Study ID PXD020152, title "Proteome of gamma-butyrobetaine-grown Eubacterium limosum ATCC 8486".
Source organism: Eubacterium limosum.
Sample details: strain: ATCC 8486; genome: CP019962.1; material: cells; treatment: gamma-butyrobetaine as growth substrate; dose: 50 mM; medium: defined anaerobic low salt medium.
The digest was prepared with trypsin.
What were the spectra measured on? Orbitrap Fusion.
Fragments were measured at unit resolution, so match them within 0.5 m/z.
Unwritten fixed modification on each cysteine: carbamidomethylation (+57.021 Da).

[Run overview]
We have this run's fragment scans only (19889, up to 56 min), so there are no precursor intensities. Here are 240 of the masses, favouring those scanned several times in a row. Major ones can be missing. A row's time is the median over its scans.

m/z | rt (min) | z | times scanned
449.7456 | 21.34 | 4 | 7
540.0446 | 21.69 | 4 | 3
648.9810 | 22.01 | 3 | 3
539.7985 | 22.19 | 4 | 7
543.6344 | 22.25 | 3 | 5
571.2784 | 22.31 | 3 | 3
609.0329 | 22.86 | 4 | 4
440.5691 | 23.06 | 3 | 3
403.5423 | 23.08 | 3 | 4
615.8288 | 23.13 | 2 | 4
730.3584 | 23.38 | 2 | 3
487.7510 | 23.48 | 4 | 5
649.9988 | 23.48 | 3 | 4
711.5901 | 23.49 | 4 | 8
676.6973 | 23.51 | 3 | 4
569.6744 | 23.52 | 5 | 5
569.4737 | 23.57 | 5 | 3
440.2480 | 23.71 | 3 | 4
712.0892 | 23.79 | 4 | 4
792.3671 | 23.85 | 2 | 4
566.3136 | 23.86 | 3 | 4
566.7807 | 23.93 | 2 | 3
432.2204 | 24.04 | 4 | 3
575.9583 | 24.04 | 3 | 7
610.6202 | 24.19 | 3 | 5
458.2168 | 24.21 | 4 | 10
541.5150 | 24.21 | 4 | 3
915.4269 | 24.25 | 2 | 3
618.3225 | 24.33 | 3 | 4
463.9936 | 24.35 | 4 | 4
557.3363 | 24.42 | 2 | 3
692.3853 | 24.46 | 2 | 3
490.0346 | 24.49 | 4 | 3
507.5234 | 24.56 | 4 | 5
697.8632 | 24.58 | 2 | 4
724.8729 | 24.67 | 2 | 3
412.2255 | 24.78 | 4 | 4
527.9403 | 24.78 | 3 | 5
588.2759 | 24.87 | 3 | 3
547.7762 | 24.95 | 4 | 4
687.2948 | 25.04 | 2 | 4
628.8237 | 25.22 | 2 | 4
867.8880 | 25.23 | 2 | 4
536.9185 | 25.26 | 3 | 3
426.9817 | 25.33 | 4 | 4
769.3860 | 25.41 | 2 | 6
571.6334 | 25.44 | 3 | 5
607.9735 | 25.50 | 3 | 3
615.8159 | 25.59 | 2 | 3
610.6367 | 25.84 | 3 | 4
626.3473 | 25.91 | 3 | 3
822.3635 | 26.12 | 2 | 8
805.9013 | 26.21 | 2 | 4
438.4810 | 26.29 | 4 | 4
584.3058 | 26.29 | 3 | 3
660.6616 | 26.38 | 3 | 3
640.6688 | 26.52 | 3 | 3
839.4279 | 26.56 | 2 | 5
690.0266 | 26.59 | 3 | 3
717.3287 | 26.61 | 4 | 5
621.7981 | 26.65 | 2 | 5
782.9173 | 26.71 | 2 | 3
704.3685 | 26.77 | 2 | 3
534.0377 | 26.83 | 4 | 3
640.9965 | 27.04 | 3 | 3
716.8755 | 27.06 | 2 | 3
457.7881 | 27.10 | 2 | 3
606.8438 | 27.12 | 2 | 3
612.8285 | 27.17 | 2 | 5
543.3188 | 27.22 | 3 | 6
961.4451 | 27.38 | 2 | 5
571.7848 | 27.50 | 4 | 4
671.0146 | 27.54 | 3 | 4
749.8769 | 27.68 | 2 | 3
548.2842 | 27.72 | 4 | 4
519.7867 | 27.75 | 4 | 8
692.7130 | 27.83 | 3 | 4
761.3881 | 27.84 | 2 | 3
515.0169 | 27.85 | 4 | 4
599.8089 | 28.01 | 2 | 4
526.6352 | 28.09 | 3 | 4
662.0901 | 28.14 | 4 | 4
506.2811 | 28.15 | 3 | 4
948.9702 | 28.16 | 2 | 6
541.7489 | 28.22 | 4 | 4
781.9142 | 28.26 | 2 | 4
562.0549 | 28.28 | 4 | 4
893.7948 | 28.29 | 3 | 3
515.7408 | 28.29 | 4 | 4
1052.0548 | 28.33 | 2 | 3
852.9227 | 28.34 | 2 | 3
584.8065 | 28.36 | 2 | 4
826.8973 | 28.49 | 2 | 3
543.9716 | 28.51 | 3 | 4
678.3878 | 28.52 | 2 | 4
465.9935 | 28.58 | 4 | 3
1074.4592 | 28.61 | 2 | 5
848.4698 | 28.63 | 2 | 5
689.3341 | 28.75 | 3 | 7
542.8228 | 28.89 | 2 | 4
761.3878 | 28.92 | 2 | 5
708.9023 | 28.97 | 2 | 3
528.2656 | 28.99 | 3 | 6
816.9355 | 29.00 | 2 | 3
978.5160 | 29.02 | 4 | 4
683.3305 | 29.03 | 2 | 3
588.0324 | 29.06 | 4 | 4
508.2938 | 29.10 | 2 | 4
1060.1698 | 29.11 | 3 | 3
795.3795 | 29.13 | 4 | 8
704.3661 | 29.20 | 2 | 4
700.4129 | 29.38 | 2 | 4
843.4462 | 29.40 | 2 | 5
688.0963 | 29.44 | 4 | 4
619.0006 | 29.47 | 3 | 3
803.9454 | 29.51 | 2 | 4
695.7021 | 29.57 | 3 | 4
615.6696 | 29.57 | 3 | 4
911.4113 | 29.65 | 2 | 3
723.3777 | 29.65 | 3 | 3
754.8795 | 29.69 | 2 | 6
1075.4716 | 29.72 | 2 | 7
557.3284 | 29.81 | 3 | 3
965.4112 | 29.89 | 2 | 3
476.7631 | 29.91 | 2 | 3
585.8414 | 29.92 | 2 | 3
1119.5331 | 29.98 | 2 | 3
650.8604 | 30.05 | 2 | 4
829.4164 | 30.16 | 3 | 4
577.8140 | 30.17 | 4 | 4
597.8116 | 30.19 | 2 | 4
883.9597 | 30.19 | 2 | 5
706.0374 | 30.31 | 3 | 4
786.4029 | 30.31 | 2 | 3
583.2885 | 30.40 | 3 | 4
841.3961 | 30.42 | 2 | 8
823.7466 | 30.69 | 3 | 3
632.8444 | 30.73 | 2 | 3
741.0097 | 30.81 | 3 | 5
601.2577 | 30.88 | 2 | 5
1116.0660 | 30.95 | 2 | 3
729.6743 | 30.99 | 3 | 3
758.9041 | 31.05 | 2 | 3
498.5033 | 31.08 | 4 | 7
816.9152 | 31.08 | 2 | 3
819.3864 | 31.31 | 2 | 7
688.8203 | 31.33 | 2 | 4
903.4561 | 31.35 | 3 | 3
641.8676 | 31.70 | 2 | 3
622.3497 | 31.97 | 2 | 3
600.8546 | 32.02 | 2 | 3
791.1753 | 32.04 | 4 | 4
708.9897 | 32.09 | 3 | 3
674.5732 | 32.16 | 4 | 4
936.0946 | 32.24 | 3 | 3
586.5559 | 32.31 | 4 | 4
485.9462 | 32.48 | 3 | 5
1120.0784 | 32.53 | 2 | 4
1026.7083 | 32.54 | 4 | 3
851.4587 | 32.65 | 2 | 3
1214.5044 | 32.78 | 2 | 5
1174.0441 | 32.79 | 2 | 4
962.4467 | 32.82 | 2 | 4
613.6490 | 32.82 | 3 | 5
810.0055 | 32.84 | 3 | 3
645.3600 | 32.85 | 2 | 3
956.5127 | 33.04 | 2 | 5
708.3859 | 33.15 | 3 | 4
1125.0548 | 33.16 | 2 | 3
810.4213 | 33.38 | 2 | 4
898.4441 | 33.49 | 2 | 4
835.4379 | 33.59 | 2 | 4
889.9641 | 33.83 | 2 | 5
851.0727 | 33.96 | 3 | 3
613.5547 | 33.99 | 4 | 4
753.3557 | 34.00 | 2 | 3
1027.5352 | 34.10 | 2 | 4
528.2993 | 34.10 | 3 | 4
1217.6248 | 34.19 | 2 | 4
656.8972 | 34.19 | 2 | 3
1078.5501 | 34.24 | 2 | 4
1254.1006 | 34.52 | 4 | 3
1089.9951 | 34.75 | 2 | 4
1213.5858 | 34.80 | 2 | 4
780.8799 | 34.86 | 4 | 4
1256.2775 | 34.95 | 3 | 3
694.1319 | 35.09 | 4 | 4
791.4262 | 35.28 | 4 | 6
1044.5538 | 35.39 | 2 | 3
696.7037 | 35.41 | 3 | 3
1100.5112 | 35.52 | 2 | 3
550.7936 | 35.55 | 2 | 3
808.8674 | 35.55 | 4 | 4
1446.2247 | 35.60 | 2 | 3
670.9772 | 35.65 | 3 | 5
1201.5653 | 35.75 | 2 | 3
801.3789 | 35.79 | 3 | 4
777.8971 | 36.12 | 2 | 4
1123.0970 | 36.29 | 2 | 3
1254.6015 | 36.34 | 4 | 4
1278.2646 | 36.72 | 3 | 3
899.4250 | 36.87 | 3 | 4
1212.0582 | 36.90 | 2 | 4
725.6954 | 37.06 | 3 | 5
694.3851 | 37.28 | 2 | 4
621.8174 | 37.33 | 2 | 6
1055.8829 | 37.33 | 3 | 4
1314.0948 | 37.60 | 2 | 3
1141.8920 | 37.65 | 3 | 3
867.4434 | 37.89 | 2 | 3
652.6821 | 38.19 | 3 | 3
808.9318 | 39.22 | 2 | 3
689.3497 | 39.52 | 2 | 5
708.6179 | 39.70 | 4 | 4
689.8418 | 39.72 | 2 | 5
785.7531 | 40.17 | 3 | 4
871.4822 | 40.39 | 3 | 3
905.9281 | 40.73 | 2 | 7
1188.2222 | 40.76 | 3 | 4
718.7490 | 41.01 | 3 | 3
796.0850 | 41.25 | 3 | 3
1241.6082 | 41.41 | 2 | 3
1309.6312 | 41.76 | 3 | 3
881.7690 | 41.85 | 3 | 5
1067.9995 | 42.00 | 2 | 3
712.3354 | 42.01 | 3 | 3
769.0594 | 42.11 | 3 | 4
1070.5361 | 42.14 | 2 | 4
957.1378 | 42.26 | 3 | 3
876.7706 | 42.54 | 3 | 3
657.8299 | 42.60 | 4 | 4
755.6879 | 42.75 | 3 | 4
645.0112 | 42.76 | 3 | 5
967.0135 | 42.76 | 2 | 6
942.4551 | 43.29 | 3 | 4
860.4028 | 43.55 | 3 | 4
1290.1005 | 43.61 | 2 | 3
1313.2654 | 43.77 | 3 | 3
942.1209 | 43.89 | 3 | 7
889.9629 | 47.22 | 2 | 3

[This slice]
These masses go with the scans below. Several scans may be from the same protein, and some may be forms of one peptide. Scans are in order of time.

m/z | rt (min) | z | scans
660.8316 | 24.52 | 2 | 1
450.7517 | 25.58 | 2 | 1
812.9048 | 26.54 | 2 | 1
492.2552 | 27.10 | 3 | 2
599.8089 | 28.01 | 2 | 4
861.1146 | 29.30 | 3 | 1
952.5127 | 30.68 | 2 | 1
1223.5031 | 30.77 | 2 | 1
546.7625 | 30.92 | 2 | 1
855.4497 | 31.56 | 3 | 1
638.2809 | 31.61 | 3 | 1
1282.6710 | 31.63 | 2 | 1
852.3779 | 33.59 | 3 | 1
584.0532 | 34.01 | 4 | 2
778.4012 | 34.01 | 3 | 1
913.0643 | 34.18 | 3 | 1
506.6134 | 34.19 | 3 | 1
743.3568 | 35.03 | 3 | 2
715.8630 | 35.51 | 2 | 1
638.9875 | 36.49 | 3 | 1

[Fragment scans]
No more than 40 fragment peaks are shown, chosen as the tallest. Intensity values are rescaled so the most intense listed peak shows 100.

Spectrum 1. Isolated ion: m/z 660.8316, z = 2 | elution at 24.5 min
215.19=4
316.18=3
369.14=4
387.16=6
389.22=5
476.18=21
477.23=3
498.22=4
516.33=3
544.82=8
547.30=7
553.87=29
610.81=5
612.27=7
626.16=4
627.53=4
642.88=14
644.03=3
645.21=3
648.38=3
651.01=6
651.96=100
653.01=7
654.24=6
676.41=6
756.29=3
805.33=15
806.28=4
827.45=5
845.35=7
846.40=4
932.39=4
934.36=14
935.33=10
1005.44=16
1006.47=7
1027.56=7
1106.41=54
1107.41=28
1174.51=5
Marked peaks: 215.19: b2; 316.18: b3; 369.14: b4-18; 387.16: b4; 389.22: y3; 476.18: y4; 477.23: y4+i; 498.22: b5-18; 516.33: b5; 547.30: y5; 553.87: y10^2; 645.21: b6; 651.96: prec-18^2; 676.41: y6; 756.29: b7-18; 805.33: y7; 806.28: y7+i; 827.45: b8-18; 845.35: b8; 846.40: b8+i; 932.39: b9; 934.36: y8; 935.33: y8+i; 1005.44: y9; 1006.47: y9+i; 1027.56: b10-18; 1106.41: y10; 1107.41: y10+i; 1174.51: b11
Top candidate: TLTAEEEASIEK
Confidence: 0.99
Other candidates: n/a
Source protein: SAM-dependent methyltransferase (B2M23_03745, A0AAC9W2A0)

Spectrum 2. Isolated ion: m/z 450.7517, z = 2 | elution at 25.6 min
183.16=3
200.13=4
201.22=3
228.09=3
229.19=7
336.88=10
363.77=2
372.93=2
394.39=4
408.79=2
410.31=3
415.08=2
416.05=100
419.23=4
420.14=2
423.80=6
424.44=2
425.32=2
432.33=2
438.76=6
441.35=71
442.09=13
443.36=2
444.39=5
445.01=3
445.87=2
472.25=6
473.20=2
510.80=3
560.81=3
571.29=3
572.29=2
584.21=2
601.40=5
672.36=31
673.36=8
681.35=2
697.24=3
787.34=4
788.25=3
Marked peaks: 229.19: b2; 336.88: y6^2; 419.23: a4; 441.35: prec-18^2; 601.40: y5; 672.36: y6; 673.36: y6+i; 697.24: b6; 787.34: y7
Top candidate: LDAFHIGK
Confidence: 0.99
Other candidates: n/a
Source protein: Glucose-6-phosphate isomerase (pgi, A0AAC9W4A1)

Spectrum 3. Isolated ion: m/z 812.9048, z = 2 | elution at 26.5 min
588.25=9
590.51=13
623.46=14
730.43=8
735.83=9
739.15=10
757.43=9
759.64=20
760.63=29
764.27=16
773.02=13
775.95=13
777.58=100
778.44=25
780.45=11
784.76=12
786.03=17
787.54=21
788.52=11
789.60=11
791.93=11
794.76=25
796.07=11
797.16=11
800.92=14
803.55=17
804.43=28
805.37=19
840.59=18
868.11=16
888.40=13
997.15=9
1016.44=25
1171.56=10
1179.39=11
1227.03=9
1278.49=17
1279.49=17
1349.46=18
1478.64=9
Marked peaks: 739.15: b7-18; 757.43: b7; 868.11: y7; 888.40: b8; 997.15: y8; 1016.44: b9; 1179.39: b10; 1278.49: b11; 1279.49: b11+i; 1349.46: b12; 1478.64: b13
Top candidate: RGEITAEMQYVAEK
Confidence: 0.99
Other candidates: n/a
Source protein: Phosphomethylpyrimidine synthase (B2M23_05590, A0AAC9QT29)

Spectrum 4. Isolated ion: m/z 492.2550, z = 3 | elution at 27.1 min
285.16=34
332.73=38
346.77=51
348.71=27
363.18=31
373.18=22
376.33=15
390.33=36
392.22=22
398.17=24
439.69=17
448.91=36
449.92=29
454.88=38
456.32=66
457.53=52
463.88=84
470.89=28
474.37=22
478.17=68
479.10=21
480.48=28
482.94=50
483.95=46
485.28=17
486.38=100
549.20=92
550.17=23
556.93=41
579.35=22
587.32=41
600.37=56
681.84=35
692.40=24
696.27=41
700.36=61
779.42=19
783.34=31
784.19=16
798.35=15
Marked peaks: 346.77: b6^2; 348.71: y6^2; 363.18: y3; 390.33: b7^2; 392.22: y7^2; 439.69: y8-18^2; 448.91: y8^2; 463.88: b8^2; 478.17: y4; 479.10: y4+i; 486.38: prec-18^3; 549.20: y5; 550.17: y5+i; 556.93: b10^2; 579.35: b5; 692.40: b6; 696.27: y6; 779.42: b7; 783.34: y7; 784.19: y7+i
Top candidate: KHDVVLSFADGMR
Confidence: 0.99
Other candidates: n/a
Source protein: Phosphomethylpyrimidine synthase (B2M23_05590, A0AAC9QT29)

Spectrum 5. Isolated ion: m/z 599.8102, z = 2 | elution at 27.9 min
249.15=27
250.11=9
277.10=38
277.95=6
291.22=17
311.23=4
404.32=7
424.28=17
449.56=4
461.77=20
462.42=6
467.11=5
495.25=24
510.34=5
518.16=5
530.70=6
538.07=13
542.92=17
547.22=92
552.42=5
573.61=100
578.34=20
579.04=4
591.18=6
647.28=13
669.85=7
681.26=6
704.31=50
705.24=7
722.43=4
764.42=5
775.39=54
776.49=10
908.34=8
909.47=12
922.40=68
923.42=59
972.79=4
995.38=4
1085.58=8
Marked peaks: 249.15: a2; 277.10: b2; 291.22: y3; 404.32: y4; 424.28: b3; 461.77: y9^2; 467.11: a4; 495.25: b4; 518.16: y5; 552.42: b5; 647.28: y6; 681.26: b6; 704.31: y7; 705.24: y7+i; 775.39: y8; 776.49: y8+i; 908.34: b8; 922.40: y9; 995.38: b9; 1085.58: y10
Top candidate: IYFAGENISGK
Confidence: 0.99
Other candidates: n/a
Source protein: Glucose-6-phosphate isomerase (pgi, A0AAC9W4A1)

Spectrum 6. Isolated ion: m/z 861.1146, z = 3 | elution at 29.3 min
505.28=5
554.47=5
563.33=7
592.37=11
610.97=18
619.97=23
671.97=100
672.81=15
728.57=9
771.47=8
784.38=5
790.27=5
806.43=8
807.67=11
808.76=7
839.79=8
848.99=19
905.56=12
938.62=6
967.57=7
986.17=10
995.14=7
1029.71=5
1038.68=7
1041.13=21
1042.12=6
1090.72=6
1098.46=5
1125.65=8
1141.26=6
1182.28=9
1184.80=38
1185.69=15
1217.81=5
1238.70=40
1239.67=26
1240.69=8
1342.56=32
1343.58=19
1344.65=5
Marked peaks: 505.28: y5; 563.33: b11^2; 592.37: y6; 610.97: b12-18^2; 619.97: b12^2; 671.97: y12^2; 728.57: y13^2; 771.47: b7; 806.43: y8; 807.67: y15^2; 905.56: y17^2; 938.62: b17^2; 967.57: b9; 986.17: b18-18^2; 995.14: b18^2; 1029.71: b19-18^2; 1038.68: b19^2; 1041.13: y19^2; 1090.72: y20^2; 1098.46: y10; 1125.65: b11; 1141.26: y21^2; 1182.28: b22^2; 1184.80: y22^2; 1217.81: b23^2; 1238.70: b12; 1239.67: b12+i; 1342.56: y12; 1343.58: y12+i
Top candidate: VLSTVDRPVGTLPM[Oxidation]YETLSSAEAK isolated at M+1
Confidence: 0.99
Other candidates: n/a
Source protein: Phosphomethylpyrimidine synthase (B2M23_05590, A0AAC9QT29)

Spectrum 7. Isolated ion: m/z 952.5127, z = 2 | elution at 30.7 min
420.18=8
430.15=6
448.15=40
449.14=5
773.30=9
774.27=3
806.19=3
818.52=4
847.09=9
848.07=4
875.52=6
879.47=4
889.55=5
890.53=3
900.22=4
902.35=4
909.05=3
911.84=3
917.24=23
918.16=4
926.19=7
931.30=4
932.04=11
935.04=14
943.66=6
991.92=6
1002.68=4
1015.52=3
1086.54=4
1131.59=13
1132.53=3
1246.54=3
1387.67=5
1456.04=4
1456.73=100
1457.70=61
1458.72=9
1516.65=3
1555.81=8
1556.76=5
Marked peaks: 420.18: a5; 430.15: b5-18; 448.15: b5; 449.14: b5+i; 773.30: b8; 774.27: b8+i; 818.52: y7; 847.09: y15^2; 875.52: y16^2; 879.47: b17^2; 889.55: y8; 890.53: y8+i; 902.35: b9; 943.66: prec-18^2; 1002.68: y9; 1015.52: b10; 1086.54: b11; 1131.59: y10; 1132.53: y10+i; 1246.54: y11; 1387.67: b14; 1456.73: y13; 1457.70: y13+i; 1555.81: y14; 1556.76: y14+i
Top candidate: GPGHVPLDEIATTVQLEK
Confidence: 0.99
Other candidates: n/a
Source protein: Phosphomethylpyrimidine synthase (B2M23_05590, A0AAC9QT29)

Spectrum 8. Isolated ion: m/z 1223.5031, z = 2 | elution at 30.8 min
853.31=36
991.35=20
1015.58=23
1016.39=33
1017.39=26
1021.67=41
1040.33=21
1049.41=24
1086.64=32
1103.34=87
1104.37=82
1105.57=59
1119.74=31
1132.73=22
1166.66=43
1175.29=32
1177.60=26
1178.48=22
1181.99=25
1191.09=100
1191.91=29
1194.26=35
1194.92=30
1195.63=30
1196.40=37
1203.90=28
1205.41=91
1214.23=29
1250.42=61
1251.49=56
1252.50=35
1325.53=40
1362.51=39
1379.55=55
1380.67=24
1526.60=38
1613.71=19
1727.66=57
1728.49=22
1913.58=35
Marked peaks: 1214.23: prec-18^2
Top candidate: [Gln->pyro-Glu]-QCAEACGTDFSEEM[Oxidation]IKSAEQR
Confidence: 0.35
Other candidates: something unlisted 0.65
Source protein: SAM-dependent methyltransferase (B2M23_03745, A0AAC9W2A0), if the peptide is right

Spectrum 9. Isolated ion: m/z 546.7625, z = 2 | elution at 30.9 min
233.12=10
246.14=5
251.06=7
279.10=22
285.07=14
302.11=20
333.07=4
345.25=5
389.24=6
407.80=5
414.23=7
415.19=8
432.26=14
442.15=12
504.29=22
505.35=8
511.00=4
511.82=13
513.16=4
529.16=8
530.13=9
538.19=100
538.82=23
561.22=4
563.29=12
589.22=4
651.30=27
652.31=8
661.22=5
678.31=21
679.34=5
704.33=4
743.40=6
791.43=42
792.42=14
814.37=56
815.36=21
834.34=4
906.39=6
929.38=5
Marked peaks: 246.14: y2; 285.07: b2-17; 302.11: b2; 345.25: y3; 414.23: y4-18; 415.19: b3; 432.26: y4; 513.16: b4-17; 530.13: b4; 538.19: prec-18^2; 563.29: y5; 661.22: b5; 678.31: y6; 679.34: y6+i; 791.43: y7; 792.42: y7+i; 906.39: y8
Top candidate: WDLDMSVAR
Confidence: 0.99
Other candidates: n/a
Source protein: Phosphomethylpyrimidine synthase (B2M23_05590, A0AAC9QT29)

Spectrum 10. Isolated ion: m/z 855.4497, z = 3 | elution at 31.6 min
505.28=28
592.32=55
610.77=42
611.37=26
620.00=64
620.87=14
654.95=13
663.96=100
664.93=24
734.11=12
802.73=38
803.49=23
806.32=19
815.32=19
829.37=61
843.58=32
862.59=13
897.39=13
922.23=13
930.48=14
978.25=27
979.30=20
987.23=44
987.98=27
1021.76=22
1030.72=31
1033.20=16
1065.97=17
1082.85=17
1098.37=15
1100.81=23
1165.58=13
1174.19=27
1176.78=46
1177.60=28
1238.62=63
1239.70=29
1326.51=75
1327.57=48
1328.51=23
Marked peaks: 505.28: y5; 592.32: y6; 620.00: b12^2; 654.95: y12-18^2; 663.96: y12^2; 734.11: b14^2; 806.32: y8; 815.32: b15^2; 897.39: y17^2; 930.48: b17^2; 978.25: b18-18^2; 987.23: b18^2; 1021.76: b19-18^2; 1030.72: b19^2; 1033.20: y19^2; 1082.85: y20^2; 1098.37: y10; 1100.81: b21-18^2; 1174.19: b22^2; 1176.78: y22^2; 1238.62: b12; 1239.70: b12+i; 1326.51: y12; 1327.57: y12+i
Top candidate: VLSTVDRPVGTLPMYETLSSAEAK
Confidence: 0.99
Other candidates: n/a
Source protein: Phosphomethylpyrimidine synthase (B2M23_05590, A0AAC9QT29)

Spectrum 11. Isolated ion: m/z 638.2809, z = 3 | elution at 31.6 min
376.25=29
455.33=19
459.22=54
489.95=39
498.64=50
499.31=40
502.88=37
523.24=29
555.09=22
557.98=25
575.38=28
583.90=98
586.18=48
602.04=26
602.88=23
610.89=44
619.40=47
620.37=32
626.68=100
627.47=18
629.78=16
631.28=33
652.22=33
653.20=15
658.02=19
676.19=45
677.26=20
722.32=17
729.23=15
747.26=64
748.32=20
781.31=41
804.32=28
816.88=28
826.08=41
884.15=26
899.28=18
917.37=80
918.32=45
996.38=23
Marked peaks: 376.25: y3; 455.33: y7^2; 459.22: b8^2; 498.64: y8^2; 502.88: b9^2; 523.24: y4; 555.09: y9^2; 583.90: y10^2; 619.40: y11^2; 631.28: b11^2; 652.22: y5; 653.20: y5+i; 676.19: b5; 677.26: b5+i; 729.23: b6-18; 747.26: b6; 748.32: b6+i; 781.31: y6; 804.32: b7; 816.88: y14-18^2; 826.08: y14^2; 884.15: b15^2; 917.37: b8; 918.32: b8+i; 996.38: y8
Top candidate: FDYSYAGLSQEEFDNK
Confidence: 0.99
Other candidates: n/a
Source protein: Glucose-6-phosphate isomerase (pgi, A0AAC9W4A1)

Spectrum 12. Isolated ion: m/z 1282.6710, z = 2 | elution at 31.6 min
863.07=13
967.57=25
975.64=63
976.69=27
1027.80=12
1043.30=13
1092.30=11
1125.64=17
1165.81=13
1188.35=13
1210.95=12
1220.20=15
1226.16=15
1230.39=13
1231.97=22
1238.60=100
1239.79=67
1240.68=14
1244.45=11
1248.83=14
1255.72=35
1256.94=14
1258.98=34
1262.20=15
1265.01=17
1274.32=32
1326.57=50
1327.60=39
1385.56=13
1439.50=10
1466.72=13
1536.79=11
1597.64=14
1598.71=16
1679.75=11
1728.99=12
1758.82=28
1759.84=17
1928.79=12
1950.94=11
Marked peaks: 967.57: b9; 975.64: y18^2; 1125.64: b11; 1238.60: b12; 1239.79: b12+i; 1326.57: y12; 1327.60: y12+i; 1439.50: y13; 1466.72: b14; 1597.64: y15; 1598.71: y15+i; 1679.75: y16-17; 1758.82: b16; 1759.84: b16+i
Top candidate: VLSTVDRPVGTLPMYETLSSAEAK
Confidence: 0.90
Other candidates: n/a
Source protein: Phosphomethylpyrimidine synthase (B2M23_05590, A0AAC9QT29)

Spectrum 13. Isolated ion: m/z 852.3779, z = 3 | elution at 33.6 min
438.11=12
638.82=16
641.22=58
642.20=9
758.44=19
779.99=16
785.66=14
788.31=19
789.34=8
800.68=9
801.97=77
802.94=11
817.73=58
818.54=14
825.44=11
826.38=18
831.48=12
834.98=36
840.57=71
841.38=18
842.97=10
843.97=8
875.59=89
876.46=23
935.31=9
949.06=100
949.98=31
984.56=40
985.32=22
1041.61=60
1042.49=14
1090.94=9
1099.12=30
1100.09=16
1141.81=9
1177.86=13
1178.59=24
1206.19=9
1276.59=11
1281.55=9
Marked peaks: 641.22: b7-18; 642.20: b7-18+i; 758.44: y12^2; 788.31: b8-18; 801.97: y13^2; 875.59: y14^2; 935.31: b9-18; 949.06: y15^2; 984.56: y16^2; 1041.61: y17^2; 1099.12: y18^2; 1177.86: y20^2
Top candidate: EAGTDNAFFSCDNWHTLELAEK
Confidence: 0.90
Other candidates: n/a
Source protein: SAM-dependent methyltransferase (B2M23_03745, A0AAC9W2A0)

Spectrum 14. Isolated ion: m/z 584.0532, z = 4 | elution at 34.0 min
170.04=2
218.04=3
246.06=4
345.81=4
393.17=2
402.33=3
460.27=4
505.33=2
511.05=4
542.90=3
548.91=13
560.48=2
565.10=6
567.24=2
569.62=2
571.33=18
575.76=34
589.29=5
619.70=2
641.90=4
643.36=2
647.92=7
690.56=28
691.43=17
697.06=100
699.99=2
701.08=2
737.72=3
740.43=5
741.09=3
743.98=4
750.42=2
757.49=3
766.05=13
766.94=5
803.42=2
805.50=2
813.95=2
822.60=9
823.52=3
Marked peaks: 218.04: a2; 246.06: b2; 393.17: b3; 402.33: y7^2; 460.27: y4; 548.91: y14^3 or b14^3; 571.33: y5-18; 589.29: y5; 697.06: y18^3; 766.05: b13^2; 803.42: y7; 822.60: y14^2 or b14^2
Top candidate: NMFALLHKPGYEELTEALEK
Confidence: 0.90
Other candidates: n/a
Source protein: Glucose-6-phosphate isomerase (pgi, A0AAC9W4A1)

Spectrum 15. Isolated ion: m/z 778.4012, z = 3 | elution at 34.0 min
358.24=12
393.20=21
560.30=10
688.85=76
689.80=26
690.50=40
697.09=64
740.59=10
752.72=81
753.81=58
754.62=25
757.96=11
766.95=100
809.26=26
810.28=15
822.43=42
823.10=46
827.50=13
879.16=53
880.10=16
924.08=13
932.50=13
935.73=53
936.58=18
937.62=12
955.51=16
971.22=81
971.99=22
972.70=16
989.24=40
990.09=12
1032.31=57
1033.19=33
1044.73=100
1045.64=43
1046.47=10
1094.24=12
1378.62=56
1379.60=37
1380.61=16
Marked peaks: 393.20: b3; 560.30: b5-17; 690.50: y6 or b6; 697.09: y18^3; 740.59: y19^3; 822.43: y14^2 or b14^2; 827.50: b7; 879.16: y15^2; 932.50: y8; 935.73: y16^2; 955.51: b8; 971.22: y17^2; 1044.73: y18^2; 1094.24: b19^2; 1378.62: y12; 1379.60: y12+i
Top candidate: NMFALLHKPGYEELTEALEK
Confidence: 0.99
Other candidates: n/a
Source protein: Glucose-6-phosphate isomerase (pgi, A0AAC9W4A1)

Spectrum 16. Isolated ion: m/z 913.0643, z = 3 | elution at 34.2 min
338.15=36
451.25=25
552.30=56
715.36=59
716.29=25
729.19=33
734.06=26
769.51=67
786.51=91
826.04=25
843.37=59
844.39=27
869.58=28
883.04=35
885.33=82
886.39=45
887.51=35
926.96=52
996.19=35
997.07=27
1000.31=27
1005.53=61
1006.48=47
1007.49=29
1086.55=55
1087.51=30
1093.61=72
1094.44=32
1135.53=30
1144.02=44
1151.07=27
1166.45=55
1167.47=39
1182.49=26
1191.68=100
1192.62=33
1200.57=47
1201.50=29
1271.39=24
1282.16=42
Marked peaks: 338.15: y2; 451.25: y3; 552.30: y4; 715.36: y5; 716.29: y5+i; 729.19: b6; 734.06: y11^2; 769.51: y12^2; 786.51: b15^2; 826.04: y13^2; 843.37: y6; 844.39: y6+i; 869.58: y14^2; 885.33: b8; 886.39: b8+i; 926.96: y15^2; 1000.31: b9; 1006.48: y7; 1007.49: y7+i; 1086.55: y18^2; 1093.61: b19^2; 1144.02: b20^2; 1151.07: y19^2; 1166.45: y8; 1167.47: y8+i; 1182.49: b11-18; 1191.68: b21-18^2; 1200.57: b21^2 or b11; 1271.39: b12; 1282.16: b22^2
Top candidate: SGYEEYGVDSLADNACYQYTLYR
Confidence: 0.99
Other candidates: n/a
Source protein: Glucose-6-phosphate isomerase (pgi, A0AAC9W4A1)

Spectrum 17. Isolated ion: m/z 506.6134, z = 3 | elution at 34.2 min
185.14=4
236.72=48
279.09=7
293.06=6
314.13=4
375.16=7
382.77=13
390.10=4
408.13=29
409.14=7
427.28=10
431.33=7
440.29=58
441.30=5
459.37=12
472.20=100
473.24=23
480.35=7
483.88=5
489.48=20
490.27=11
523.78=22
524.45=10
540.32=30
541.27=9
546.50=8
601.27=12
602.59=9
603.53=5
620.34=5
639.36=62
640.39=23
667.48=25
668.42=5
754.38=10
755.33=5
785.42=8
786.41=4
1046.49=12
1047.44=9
Marked peaks: 185.14: b2; 236.72: y4^2; 314.13: b3; 375.16: y3; 382.77: y6^2; 427.28: b4; 431.33: y7-18^2; 440.29: y7^2; 459.37: b8^2; 472.20: y4; 473.24: y4+i; 489.48: y8^2; 523.78: b9^2; 540.32: b5; 541.27: b5+i; 546.50: y9^2; 601.27: y5; 602.59: y10^2; 639.36: b6; 640.39: b6+i; 667.48: y11^2; 754.38: b7; 755.33: b7+i; 1046.49: b9; 1047.44: b9+i
Top candidate: AIEILVDYEPSLR
Confidence: 0.99
Other candidates: n/a
Source protein: Glucose-6-phosphate isomerase (pgi, A0AAC9W4A1)

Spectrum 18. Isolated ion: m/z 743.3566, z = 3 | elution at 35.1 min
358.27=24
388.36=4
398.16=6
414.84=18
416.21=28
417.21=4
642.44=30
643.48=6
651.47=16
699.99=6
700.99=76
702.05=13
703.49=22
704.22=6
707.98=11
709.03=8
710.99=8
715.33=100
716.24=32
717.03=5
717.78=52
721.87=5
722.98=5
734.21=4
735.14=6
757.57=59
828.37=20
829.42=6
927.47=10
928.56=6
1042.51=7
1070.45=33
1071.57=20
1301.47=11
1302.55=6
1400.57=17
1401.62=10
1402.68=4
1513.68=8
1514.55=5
Marked peaks: 358.27: y7^2; 388.36: y4; 414.84: y8^2; 642.44: b11-18^2; 651.47: b11^2; 700.99: b12^2; 704.22: b6; 715.33: y7; 716.24: y7+i; 734.21: y13^2; 757.57: b13^2; 828.37: y8; 829.42: y8+i; 927.47: y9; 928.56: y9+i; 1301.47: b11; 1302.55: b11+i; 1400.57: b12; 1401.62: b12+i; 1513.68: b13; 1514.55: b13+i
Top candidate: FLADQEGYETFVIPDDVGGR
Confidence: 0.90
Other candidates: n/a
Source protein: Glucose-6-phosphate isomerase (pgi, A0AAC9W4A1)

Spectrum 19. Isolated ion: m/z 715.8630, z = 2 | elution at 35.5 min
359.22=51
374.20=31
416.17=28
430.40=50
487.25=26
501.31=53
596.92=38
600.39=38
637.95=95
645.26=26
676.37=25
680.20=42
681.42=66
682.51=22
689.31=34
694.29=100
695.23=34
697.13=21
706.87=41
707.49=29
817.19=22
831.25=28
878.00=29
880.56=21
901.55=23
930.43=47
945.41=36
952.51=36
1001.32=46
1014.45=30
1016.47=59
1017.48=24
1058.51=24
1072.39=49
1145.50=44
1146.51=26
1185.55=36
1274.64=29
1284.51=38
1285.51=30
Marked peaks: 359.22: y3; 430.40: y4; 501.31: y5; 600.39: y6; 637.95: y11^2; 645.26: b6; 706.87: prec-18^2; 831.25: b7; 901.55: y8; 930.43: b8; 1001.32: b9; 1016.47: y9; 1017.48: y9+i; 1072.39: b10; 1145.50: y10; 1146.51: y10+i; 1185.55: b11; 1274.64: y11; 1284.51: b12; 1285.51: b12+i
Top candidate: GVEEDDWVAALVK
Confidence: 0.99
Other candidates: n/a
Source protein: SAM-dependent methyltransferase (B2M23_03745, A0AAC9W2A0)

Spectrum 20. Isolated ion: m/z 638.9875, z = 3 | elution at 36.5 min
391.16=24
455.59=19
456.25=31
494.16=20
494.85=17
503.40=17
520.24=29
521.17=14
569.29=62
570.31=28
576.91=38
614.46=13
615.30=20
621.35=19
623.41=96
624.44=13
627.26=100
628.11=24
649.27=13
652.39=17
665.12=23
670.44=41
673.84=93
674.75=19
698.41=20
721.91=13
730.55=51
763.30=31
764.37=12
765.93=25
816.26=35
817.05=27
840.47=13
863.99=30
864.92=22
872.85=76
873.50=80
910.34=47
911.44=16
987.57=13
Marked peaks: 391.16: y3; 456.25: b5; 503.40: b10^2; 520.24: y4; 569.29: b6; 570.31: b6+i; 576.91: b11^2; 623.41: y10^2; 649.27: y5; 652.39: b7-18; 670.44: b7; 673.84: y11^2; 698.41: b13^2; 730.55: y12^2; 763.30: y6; 764.37: y6+i; 765.93: y13^2; 816.26: y14^2; 840.47: b9-18; 872.85: y15^2; 910.34: y7; 911.44: y7+i; 987.57: b10-18
Top candidate: AVITALTSTFFNEETDR
Confidence: 0.99
Other candidates: n/a
Source protein: Glucose-6-phosphate isomerase (pgi, A0AAC9W4A1)

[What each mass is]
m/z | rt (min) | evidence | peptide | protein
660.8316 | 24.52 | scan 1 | TLTAEEEASIEK | SAM-dependent methyltransferase (A0AAC9W2A0)
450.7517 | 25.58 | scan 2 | LDAFHIGK | pgi
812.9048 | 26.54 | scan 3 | RGEITAEMQYVAEK | Phosphomethylpyrimidine synthase (A0AAC9QT29)
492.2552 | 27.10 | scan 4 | KHDVVLSFADGMR | Phosphomethylpyrimidine synthase (A0AAC9QT29)
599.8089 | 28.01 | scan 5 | IYFAGENISGK | pgi
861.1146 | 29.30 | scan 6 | VLSTVDRPVGTLPM[Oxidation]YETLSSAEAK isolated at M+1 | Phosphomethylpyrimidine synthase (A0AAC9QT29)
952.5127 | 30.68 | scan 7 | GPGHVPLDEIATTVQLEK | Phosphomethylpyrimidine synthase (A0AAC9QT29)
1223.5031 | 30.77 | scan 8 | [Gln->pyro-Glu]-QCAEACGTDFSEEM[Oxidation]IKSAEQR (only a guess) | SAM-dependent methyltransferase (A0AAC9W2A0), if the peptide is right
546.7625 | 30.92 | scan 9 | WDLDMSVAR | Phosphomethylpyrimidine synthase (A0AAC9QT29)
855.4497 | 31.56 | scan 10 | VLSTVDRPVGTLPMYETLSSAEAK | Phosphomethylpyrimidine synthase (A0AAC9QT29)
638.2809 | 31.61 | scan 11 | FDYSYAGLSQEEFDNK | pgi
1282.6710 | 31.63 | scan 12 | VLSTVDRPVGTLPMYETLSSAEAK | Phosphomethylpyrimidine synthase (A0AAC9QT29)
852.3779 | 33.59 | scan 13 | EAGTDNAFFSCDNWHTLELAEK | SAM-dependent methyltransferase (A0AAC9W2A0)
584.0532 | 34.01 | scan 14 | NMFALLHKPGYEELTEALEK | pgi
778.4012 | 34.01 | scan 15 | NMFALLHKPGYEELTEALEK | pgi
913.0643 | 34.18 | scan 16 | SGYEEYGVDSLADNACYQYTLYR | pgi
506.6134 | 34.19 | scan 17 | AIEILVDYEPSLR | pgi
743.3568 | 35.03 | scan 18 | FLADQEGYETFVIPDDVGGR | pgi
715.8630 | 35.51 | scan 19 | GVEEDDWVAALVK | SAM-dependent methyltransferase (A0AAC9W2A0)
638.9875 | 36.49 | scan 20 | AVITALTSTFFNEETDR | pgi

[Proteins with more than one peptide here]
- Scans 1, 13 and 19: 3 peptides of SAM-dependent methyltransferase (B2M23_03745, A0AAC9W2A0). These scans cover residues 36-48, 99-120 and 231-242 of its 268 residues. Scan 8 may belong here too.
- Scans 2, 5, 11, 14, 15, 16, 17, 18 and 20: 8 peptides of Glucose-6-phosphate isomerase (pgi, A0AAC9W4A1). These scans cover residues 5-20, 87-103, 108-118, 183-202, 230-252, 261-273, 383-390 and 422-441 of its 446 residues.
- Scans 3, 4, 6, 7, 9, 10 and 12: 5 peptides of Phosphomethylpyrimidine synthase (B2M23_05590, A0AAC9QT29). These scans cover residues 9-22, 109-132, 216-228, 265-282 and 367-375 of its 427 residues.